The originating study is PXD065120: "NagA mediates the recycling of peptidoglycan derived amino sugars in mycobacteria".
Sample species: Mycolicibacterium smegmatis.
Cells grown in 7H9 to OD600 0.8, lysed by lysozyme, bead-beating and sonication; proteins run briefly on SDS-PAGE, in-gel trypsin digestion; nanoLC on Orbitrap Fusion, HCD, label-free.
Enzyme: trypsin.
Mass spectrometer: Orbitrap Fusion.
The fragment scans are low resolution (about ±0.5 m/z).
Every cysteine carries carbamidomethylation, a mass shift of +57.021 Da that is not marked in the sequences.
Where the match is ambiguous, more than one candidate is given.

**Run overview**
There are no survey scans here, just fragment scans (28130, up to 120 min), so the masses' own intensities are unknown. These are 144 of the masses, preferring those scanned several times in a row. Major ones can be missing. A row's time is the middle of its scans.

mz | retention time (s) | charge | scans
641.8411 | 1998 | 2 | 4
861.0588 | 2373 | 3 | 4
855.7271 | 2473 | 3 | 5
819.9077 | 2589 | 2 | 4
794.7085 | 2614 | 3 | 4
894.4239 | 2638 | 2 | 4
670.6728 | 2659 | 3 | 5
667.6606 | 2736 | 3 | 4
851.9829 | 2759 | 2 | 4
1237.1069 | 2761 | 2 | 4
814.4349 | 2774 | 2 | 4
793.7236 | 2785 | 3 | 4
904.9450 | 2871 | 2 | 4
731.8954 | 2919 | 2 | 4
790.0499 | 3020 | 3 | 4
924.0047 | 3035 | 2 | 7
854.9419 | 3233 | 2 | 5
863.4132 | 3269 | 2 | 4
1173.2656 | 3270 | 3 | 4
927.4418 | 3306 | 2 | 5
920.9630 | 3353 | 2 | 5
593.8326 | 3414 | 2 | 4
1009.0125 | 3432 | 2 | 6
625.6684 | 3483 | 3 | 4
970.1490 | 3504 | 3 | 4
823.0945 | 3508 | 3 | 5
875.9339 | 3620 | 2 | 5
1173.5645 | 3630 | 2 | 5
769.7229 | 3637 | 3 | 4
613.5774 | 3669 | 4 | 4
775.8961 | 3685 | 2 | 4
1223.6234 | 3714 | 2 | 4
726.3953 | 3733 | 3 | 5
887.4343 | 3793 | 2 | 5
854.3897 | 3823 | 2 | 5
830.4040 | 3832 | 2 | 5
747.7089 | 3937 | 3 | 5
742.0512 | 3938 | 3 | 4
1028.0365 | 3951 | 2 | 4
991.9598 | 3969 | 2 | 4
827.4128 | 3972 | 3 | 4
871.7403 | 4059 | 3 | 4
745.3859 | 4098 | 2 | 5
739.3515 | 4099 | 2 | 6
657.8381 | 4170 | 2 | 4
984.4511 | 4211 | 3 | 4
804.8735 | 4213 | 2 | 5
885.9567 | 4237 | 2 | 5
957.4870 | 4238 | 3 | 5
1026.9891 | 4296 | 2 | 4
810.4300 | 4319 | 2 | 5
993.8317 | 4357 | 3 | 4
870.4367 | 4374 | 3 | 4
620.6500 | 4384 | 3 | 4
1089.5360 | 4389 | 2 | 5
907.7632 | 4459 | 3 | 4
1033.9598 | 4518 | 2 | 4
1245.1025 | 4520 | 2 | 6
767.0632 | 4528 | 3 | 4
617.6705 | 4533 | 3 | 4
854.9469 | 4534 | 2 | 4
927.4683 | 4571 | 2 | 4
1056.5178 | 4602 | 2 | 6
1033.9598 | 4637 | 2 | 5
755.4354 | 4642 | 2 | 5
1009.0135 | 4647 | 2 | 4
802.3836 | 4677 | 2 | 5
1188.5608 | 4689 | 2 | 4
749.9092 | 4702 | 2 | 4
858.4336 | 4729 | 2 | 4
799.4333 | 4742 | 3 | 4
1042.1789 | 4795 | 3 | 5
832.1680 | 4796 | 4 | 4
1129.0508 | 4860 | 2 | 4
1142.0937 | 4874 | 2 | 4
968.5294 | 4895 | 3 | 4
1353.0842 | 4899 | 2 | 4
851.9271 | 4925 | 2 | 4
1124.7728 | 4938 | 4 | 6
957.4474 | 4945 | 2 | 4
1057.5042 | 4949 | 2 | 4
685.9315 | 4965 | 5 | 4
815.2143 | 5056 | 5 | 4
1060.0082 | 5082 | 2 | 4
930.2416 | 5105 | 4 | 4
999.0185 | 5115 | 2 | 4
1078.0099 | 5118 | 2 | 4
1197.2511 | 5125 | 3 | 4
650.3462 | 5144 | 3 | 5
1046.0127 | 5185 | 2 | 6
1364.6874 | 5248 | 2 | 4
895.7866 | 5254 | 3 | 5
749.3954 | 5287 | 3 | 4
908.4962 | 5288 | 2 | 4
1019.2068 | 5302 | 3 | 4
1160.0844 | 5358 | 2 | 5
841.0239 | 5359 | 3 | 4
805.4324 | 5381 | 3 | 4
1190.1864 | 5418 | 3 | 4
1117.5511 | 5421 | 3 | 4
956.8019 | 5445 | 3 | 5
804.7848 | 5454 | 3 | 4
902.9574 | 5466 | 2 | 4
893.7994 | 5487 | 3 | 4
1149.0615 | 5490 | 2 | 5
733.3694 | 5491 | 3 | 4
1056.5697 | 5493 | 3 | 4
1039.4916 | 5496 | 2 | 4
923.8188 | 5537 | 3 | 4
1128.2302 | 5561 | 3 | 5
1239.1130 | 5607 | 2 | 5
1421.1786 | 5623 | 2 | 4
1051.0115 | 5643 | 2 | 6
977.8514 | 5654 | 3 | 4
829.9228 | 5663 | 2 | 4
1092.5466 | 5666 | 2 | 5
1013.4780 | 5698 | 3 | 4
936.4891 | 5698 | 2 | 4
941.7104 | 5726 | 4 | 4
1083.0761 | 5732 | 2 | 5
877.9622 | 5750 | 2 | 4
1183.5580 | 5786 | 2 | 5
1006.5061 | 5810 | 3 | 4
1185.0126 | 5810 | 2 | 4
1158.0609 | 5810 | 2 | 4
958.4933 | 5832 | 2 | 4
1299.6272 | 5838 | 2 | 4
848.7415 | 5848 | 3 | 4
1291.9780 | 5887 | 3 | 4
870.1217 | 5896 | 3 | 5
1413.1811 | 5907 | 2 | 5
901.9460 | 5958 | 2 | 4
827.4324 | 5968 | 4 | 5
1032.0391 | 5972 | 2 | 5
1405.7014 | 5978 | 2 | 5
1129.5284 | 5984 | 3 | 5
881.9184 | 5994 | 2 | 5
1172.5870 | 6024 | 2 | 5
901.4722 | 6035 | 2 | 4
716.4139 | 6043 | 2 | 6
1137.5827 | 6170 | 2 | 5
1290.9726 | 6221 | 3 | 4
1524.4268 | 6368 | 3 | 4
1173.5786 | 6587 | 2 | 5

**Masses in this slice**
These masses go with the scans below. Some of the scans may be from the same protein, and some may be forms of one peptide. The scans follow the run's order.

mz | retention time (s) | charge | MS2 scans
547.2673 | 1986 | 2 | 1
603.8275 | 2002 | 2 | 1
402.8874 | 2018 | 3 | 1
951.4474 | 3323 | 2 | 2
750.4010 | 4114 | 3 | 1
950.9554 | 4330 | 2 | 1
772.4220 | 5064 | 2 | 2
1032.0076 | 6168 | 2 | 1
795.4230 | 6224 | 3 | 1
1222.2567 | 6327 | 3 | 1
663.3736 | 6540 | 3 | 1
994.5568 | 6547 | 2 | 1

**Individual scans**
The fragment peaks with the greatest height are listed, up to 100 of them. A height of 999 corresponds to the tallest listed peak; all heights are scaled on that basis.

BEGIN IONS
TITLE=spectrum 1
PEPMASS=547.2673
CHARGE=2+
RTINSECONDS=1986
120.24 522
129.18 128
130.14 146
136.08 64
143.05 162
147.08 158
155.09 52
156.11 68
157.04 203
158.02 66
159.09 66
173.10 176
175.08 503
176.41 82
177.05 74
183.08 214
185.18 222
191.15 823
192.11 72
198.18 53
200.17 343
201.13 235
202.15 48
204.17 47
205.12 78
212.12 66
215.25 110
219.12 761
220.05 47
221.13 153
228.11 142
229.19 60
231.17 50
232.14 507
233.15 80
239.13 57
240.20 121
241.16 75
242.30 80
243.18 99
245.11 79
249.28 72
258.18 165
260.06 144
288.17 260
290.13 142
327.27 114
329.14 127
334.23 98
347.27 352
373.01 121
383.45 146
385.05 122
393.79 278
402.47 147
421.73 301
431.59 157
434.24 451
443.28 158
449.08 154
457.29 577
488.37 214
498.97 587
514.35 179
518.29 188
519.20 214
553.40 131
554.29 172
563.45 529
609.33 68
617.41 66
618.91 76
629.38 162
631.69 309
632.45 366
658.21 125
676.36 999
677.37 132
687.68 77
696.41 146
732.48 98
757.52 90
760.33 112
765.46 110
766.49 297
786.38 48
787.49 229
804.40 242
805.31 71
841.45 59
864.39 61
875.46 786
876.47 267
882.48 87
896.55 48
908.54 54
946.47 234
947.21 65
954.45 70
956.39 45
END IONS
Interpretation: FAAQELSDGR (very strong)
Annotated peaks:
y6 676.36
a2 191.15
y8 875.46
b2 219.12
y2 232.14
y1 175.08
y4 434.24
y3 347.27
y8 M+1 876.47
y7 804.40
y9 946.47
b3 290.13
y6 M+1 677.37
y3-18 329.14
y7 M+1 805.31
y7-18 786.38

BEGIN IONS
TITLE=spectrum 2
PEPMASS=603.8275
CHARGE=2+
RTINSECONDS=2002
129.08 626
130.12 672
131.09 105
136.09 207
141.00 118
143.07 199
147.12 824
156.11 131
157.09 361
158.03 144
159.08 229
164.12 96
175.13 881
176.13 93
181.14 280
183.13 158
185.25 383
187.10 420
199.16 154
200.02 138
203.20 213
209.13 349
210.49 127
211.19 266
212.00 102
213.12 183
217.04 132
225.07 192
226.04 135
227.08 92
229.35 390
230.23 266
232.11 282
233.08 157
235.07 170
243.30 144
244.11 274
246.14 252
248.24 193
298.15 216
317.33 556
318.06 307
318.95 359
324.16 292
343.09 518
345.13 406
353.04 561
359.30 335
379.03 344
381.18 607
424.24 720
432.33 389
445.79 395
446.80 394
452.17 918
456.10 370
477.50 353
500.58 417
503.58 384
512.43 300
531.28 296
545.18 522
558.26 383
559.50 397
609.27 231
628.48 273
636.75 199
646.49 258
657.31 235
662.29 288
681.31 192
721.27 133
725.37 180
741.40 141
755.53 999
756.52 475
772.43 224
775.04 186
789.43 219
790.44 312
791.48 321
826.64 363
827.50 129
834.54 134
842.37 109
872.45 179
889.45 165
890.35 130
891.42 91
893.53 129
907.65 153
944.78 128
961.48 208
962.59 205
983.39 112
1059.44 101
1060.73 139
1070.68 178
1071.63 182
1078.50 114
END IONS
Interpretation: AGDHAPLIDAVK (very strong)
Annotated peaks:
y7 755.53
b5 452.17
y1 147.12
a5 424.24
b2 129.08
b4 381.18
y3 317.33
y7 M+1 756.52
y4 432.33
y8 826.64
b6-18 531.28
b7 662.29
b3 244.11
y2 246.14
b10 961.48
b9-18 872.45
y8 M+1 827.50
y10 1078.50

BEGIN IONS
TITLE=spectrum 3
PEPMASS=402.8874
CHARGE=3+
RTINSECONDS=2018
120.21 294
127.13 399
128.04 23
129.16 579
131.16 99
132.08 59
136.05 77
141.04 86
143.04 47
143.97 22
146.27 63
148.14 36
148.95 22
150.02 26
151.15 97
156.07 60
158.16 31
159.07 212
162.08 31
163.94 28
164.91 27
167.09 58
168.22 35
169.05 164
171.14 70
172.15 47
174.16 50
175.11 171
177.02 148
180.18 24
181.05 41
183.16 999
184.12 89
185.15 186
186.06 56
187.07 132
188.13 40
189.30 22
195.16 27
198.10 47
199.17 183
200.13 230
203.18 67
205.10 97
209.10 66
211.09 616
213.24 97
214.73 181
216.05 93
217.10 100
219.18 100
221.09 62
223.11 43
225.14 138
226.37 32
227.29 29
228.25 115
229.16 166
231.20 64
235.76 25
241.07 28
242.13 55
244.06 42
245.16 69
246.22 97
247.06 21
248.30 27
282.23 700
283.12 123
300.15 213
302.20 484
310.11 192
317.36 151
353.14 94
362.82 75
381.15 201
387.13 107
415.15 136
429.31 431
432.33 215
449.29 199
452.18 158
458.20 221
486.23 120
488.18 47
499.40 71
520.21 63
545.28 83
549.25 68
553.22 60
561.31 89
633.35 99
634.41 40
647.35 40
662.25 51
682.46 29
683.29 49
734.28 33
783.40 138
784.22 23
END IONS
The same neutral mass as scan 2, in a different charge state and at about the same time. Recurring here: scan 2's b2, b3, b4, b5, b7, y2, y3 and y4.
Interpretation: AGDHAPLIDAVK (very strong)
Annotated peaks:
b2 129.16
y4 432.33
b4 381.15
b5 452.18
y3 317.36
y2-18 228.25
y2 246.22
y5 545.28
b6 549.25
b7 662.25
b3 244.06

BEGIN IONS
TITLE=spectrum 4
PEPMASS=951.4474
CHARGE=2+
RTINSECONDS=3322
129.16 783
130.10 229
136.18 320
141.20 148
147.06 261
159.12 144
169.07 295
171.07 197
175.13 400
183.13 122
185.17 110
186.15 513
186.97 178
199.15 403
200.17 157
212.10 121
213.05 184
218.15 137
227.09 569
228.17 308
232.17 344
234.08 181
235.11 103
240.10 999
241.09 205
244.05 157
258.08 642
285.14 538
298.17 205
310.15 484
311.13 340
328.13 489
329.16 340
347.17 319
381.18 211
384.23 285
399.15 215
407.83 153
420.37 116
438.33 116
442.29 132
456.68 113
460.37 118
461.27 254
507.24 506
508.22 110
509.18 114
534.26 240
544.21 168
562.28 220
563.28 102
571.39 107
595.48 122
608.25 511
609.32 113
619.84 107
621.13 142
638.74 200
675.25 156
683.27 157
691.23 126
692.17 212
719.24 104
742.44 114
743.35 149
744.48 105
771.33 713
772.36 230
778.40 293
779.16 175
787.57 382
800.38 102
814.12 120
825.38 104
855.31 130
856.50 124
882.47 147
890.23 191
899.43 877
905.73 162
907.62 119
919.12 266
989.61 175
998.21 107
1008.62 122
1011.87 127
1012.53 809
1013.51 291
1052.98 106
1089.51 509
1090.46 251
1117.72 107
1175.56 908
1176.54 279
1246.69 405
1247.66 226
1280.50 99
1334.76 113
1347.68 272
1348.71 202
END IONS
Interpretation: EQAPETAYLQYTSGSTR (very strong)
Annotated peaks:
b2-18 240.10
y10 1175.56
y8 899.43
y9 1012.53
y7 771.33
b2 258.08
y6 608.25
y5 507.24
y11 1246.69
y1 175.13
y14^2+ 787.57
Imm-Y 136.18
y9 M+1 1013.51
y10 M+1 1176.54
y12 1347.68
y7 M+1 772.36
y11 M+1 1247.66
y12 M+1 1348.71
y6 M+1 609.32
y5 M+1 508.22

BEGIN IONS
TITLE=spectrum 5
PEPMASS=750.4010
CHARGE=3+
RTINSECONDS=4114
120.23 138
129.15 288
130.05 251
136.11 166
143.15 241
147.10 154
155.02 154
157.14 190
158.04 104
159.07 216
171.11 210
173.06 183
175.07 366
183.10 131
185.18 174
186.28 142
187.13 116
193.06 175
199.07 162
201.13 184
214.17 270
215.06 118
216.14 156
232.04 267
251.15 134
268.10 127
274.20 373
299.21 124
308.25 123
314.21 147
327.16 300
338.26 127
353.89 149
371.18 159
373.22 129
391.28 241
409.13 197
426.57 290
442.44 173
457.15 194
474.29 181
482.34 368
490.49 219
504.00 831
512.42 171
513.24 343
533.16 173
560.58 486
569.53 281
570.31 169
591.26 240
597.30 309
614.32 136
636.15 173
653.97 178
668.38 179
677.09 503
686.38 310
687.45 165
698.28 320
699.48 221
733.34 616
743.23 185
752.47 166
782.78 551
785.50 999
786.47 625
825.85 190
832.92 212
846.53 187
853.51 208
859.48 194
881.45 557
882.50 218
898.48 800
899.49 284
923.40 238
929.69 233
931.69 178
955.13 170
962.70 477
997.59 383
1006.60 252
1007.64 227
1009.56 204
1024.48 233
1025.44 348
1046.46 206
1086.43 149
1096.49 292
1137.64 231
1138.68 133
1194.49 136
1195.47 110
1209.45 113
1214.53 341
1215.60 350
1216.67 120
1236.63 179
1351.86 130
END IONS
Interpretation: AAAISVDRDDAEHLVVIAEVR (very strong)
Annotated peaks:
y7 785.50
y8 898.48
y7 M+1 786.47
y13^2+ or b14^2+ 733.34
b9-18 881.45
b15^2+ 782.78
y2 274.20
y1 175.07
b6 513.24
b12 1214.53
y6 686.38
b4 327.16
b3 214.17
b2 143.15
b9-18 M+1 882.50
y4 474.29
y6-18 668.38
y6 M+1 687.45
a4 299.21

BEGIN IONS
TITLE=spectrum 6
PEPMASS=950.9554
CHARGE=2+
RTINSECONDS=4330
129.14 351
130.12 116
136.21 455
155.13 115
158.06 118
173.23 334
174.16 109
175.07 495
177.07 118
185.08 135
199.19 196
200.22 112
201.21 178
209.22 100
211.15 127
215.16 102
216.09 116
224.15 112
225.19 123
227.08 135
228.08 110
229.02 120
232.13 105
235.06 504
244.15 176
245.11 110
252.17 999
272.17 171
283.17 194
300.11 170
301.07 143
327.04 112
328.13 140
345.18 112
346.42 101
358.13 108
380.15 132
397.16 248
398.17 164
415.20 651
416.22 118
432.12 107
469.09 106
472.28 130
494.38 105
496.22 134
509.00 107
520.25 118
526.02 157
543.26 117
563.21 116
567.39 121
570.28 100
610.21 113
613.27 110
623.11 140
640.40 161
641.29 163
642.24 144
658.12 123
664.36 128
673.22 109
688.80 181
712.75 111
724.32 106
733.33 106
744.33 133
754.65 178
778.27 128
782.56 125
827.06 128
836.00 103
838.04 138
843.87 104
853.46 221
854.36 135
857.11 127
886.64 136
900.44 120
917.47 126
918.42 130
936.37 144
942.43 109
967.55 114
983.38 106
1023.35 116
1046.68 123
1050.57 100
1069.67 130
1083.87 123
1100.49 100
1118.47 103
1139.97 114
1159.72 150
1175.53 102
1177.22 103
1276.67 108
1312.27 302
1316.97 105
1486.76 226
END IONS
Interpretation: NHYPDDIEATVQEITR (strong)
Annotated peaks:
b2 252.17
b3 415.20
b2-17 235.06
y1 175.07
Imm-Y 136.21
b3-18 397.16
y13 1486.76
y10 1159.72
y8 917.47
y9 1046.68
b3 M+1 416.22
b5-17 610.21
a2 224.15
b6-18 724.32

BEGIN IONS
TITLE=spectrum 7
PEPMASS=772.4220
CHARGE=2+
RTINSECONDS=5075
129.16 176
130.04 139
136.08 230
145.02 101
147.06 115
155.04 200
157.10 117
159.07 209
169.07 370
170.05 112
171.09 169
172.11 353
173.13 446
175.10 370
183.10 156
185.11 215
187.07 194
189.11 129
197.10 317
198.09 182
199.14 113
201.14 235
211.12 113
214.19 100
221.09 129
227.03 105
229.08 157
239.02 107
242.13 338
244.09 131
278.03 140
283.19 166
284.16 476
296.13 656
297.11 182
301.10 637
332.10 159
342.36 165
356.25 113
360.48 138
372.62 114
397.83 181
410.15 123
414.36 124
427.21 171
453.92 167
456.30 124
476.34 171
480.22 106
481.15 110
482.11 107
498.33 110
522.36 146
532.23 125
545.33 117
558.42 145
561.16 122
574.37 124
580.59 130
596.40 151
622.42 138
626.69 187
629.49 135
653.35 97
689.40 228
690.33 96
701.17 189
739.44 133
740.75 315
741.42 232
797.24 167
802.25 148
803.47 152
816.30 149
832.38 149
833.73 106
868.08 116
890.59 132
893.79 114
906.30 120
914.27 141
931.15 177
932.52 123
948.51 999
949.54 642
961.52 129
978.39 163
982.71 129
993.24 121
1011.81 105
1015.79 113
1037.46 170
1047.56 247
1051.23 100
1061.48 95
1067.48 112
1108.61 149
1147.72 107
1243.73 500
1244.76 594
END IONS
Interpretation: NGEPVVPLTDYVLK (very strong)
Annotated peaks:
y8 948.51
y8 M+1 949.54
b3 301.10
y11 1243.73
b3-17 284.16
b2 172.11
y2-18 242.13
y9 1047.56
Imm-Y 136.08
b2-17 155.04
b3-18 283.19
b6 596.40
y4 522.36
y11^2+ 622.42
y1 147.06
b5-17 480.22

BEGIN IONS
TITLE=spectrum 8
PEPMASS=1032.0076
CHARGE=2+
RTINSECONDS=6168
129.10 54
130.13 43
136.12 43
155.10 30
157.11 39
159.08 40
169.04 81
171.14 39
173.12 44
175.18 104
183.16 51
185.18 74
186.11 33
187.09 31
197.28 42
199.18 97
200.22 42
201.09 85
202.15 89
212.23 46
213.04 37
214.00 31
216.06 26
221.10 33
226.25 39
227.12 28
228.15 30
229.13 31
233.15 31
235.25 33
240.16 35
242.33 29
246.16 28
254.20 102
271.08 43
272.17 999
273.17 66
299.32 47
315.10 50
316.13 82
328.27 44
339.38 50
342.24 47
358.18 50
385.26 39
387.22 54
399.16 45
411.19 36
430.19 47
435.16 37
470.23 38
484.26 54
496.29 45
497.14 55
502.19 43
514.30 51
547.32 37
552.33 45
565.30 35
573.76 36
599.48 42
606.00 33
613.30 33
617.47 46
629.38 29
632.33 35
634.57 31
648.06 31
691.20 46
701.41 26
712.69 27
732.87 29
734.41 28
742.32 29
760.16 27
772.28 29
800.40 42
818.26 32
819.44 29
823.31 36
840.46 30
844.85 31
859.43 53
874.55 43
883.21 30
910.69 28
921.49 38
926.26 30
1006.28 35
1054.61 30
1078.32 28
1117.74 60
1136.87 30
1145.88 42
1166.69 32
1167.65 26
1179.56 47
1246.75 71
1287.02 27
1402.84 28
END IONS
Interpretation: SNNPTFGVEEEFLLVDPR (very strong)
Annotated peaks:
y2 272.17
y1 175.18
y2-18 254.20
b2 202.15
b3 316.13
b2-17 185.18
y10 1246.75
y9 1117.74
y3 387.22
y7 859.43
b5 514.30
b5-18 496.29
b8-17 800.40
y5 599.48
a4 385.26
y12 1402.84
y6 712.69
b7-17 701.41

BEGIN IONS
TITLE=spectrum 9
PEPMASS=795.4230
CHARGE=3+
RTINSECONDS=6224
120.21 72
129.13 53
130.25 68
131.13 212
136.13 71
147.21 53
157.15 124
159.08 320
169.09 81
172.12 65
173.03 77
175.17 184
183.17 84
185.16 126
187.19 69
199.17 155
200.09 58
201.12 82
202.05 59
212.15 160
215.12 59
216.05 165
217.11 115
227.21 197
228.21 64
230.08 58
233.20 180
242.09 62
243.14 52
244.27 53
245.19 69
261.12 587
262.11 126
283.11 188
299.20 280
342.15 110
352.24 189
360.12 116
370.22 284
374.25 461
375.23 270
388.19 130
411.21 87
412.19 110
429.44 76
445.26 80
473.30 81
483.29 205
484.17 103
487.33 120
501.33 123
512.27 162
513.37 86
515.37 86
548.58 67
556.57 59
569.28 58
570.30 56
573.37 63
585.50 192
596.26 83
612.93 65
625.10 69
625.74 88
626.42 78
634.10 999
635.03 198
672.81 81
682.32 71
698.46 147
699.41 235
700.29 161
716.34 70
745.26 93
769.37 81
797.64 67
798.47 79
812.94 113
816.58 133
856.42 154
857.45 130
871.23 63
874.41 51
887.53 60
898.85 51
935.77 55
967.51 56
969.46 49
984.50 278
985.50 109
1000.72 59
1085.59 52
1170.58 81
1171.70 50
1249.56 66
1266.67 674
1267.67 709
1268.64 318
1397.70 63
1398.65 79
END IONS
Interpretation: SAGTAILFLLMPGQQSAWHTVR (very strong)
Annotated peaks:
y11^2+ 634.10
y11 1266.67
b5-18 370.22
y8 984.50
y3 375.23
y12^2+ 699.41
a2 131.13
b6-18 483.29
y1 175.17
b3 216.05
y4 512.27
y7 856.42
y5 698.46
b5 388.19
y1-18 157.15
b6 501.33
y8 M+1 985.50
b7-18 596.26
a6 473.30
y6 769.37
Imm-F 120.21
y11-17 1249.56
y12 1397.70
y8-17 967.51
b9 874.41

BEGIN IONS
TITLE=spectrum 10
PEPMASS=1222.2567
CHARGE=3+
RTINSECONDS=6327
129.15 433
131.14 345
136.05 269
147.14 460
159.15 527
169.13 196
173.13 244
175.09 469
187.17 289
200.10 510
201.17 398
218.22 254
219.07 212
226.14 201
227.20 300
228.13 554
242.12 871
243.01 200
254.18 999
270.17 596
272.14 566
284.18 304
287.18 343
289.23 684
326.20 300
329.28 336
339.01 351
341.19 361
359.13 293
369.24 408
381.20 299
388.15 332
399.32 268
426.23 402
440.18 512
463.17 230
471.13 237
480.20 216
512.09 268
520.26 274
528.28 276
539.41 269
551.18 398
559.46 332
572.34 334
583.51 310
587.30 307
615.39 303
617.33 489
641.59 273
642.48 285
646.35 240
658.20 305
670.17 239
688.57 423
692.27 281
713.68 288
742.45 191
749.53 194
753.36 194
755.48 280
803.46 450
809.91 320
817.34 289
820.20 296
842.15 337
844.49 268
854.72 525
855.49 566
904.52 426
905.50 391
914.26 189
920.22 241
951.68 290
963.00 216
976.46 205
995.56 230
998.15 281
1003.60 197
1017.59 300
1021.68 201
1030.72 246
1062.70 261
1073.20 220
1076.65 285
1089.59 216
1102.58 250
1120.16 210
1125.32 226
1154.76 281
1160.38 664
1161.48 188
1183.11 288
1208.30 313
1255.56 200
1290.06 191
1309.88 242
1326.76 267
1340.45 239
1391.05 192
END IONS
Interpretation: ASLQPGDVAFTFIDYDTDPEGVAHTLTWSQLNR (very strong)
Annotated peaks:
b3-18 254.18
y2 289.23
b3 272.14
y5 617.33
y1 175.09
y6 803.46
y7 904.52
a2 131.14
y8 1017.59
Imm-Y 136.05
y11 1326.76
y23^2+ 1340.45
y17^2+ 963.00
y10 1255.56

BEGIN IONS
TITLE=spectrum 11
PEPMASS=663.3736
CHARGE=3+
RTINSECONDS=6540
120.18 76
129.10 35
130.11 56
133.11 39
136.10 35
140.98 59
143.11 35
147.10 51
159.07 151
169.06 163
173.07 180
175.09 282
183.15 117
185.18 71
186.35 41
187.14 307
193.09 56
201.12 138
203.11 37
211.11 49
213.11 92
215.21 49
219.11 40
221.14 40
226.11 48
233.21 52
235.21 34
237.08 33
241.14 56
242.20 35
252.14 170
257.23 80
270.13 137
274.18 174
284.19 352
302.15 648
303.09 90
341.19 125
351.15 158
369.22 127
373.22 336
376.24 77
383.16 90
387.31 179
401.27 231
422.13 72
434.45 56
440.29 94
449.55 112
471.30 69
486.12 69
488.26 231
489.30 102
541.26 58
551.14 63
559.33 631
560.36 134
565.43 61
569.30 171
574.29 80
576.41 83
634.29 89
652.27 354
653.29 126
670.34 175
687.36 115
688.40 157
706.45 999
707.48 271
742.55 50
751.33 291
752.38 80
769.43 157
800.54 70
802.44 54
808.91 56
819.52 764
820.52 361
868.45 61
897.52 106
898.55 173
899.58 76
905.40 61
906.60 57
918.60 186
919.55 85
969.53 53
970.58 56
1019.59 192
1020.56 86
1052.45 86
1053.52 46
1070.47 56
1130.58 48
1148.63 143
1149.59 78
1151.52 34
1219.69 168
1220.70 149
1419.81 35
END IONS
Interpretation: VSDVPATVAETVLFATLVR (very strong)
Annotated peaks:
y6 706.45
y7 819.52
b3 302.15
y5 559.33
y7 M+1 820.52
b7-18 652.27
b3-18 284.19
a4 373.22
b2 187.14
b8-18 or b15^2+ 751.33
y1 175.09
y6 M+1 707.48
y4 488.26
b4 401.27
y9 1019.59
y8 918.60
y3 387.31
b7 670.34
y2 274.18
b18-18^2+ 898.55
b6 569.30
y11 1219.69
b2-18 169.06
b8 769.43
y6-18 688.40
a2 159.07
y11 M+1 1220.70
y10 1148.63
b4^2+ 201.12
y5 M+1 560.36
y3-18 369.22
b7-18 M+1 653.29
y4 M+1 489.30
b4-18 383.16
y9 M+1 1020.56
y8 M+1 919.55
b12-18^2+ 576.41
y10 M+1 1149.59
Imm-F 120.18
y4-17 471.30
b11 1070.47
y7-17 802.44
b10 969.53
y13 1419.81

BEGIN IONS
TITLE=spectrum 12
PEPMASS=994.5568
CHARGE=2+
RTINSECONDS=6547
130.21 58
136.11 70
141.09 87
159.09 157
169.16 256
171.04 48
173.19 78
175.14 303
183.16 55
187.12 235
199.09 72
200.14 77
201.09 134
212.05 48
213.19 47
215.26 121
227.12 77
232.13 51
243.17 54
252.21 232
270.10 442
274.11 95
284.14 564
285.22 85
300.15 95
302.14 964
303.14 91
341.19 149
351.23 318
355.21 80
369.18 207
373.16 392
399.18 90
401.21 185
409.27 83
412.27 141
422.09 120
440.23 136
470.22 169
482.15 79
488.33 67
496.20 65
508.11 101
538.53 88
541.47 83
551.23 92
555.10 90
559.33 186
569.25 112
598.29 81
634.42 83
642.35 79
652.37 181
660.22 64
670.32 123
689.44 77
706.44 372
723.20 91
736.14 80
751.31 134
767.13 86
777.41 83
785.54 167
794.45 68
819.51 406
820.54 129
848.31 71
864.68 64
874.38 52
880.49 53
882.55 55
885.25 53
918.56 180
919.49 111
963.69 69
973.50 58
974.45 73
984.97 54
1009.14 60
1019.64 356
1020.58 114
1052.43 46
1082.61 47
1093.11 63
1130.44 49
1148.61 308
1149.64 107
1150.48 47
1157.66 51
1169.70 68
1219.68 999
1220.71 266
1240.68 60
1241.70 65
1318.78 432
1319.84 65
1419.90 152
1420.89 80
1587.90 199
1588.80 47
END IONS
The same neutral mass as scan 11, in a different charge state and at about the same time. Recurring here: scan 11's y5, y6, y7, y8, y9, y10, y11 and y13.
Interpretation: VSDVPATVAETVLFATLVR (very strong)
Annotated peaks:
y11 1219.68
b3 302.14
b3-18 284.14
y12 1318.78
y7 819.51
a4 373.16
y6 706.44
y9 1019.64
y10 1148.61
y1 175.14
y11 M+1 1220.71
b2-18 169.16
b2 187.12
y3-18 369.18
y15 1587.90
y5 559.33
b4 401.21
b7-18 652.37
y8 918.56
a5 470.22
y15-18^2+ 785.54
a2 159.09
y13 1419.90
b8-18 751.31
y7 M+1 820.54
b7 670.32
y9 M+1 1020.58
b6 569.25
y8 M+1 919.49
y10 M+1 1149.64
a3 or y2 274.11
b6-18 551.23
y13 M+1 1420.89
a7 642.35
y6-17 689.44
y15^2+ 794.45
b12 1169.70
y4 488.33
y12 M+1 1319.84
y15 M+1 1588.80

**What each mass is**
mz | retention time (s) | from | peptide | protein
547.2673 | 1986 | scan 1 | FAAQELSDGR | Fatty-acid-CoA ligase FadD23 (I7GE05)
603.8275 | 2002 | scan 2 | AGDHAPLIDAVK | Siderophore-interacting protein (I7FBN4)
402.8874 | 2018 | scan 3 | AGDHAPLIDAVK | Siderophore-interacting protein (I7FBN4)
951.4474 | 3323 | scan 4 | EQAPETAYLQYTSGSTR | Fatty-acid-CoA ligase FadD23 (I7GE05)
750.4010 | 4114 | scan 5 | AAAISVDRDDAEHLVVIAEVR | Fatty-acid-CoA ligase FadD23 (I7GE05)
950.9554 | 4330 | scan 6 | NHYPDDIEATVQEITR | Fatty-acid-CoA ligase FadD23 (I7GE05)
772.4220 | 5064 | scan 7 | NGEPVVPLTDYVLK | MSMEG_5590
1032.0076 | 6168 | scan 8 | SNNPTFGVEEEFLLVDPR | MSMEG_5590
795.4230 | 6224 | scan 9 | SAGTAILFLLMPGQQSAWHTVR | DUF985 domain-containing protein (I7GFJ5)
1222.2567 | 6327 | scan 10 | ASLQPGDVAFTFIDYDTDPEGVAHTLTWSQLNR | Fatty-acid-CoA ligase FadD23 (I7GE05)
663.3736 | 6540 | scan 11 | VSDVPATVAETVLFATLVR | MSMEG_5590
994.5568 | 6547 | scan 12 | VSDVPATVAETVLFATLVR | MSMEG_5590

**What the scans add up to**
- Scans 1, 4, 5, 6 and 10: 5 peptides of Fatty-acid-CoA ligase FadD23 (MSMEI_4614, I7GE05). These scans cover residues 14-46, 159-175, 349-358, 468-483 and 486-506 of its 577 residues.
- Scans 7, 8, 11 and 12: 3 peptides of Putative glutamate--cysteine ligase 2-3 (MSMEG_5590, A0R3T8). These scans cover residues 2-19, 230-248 and 260-273 of its 365 residues.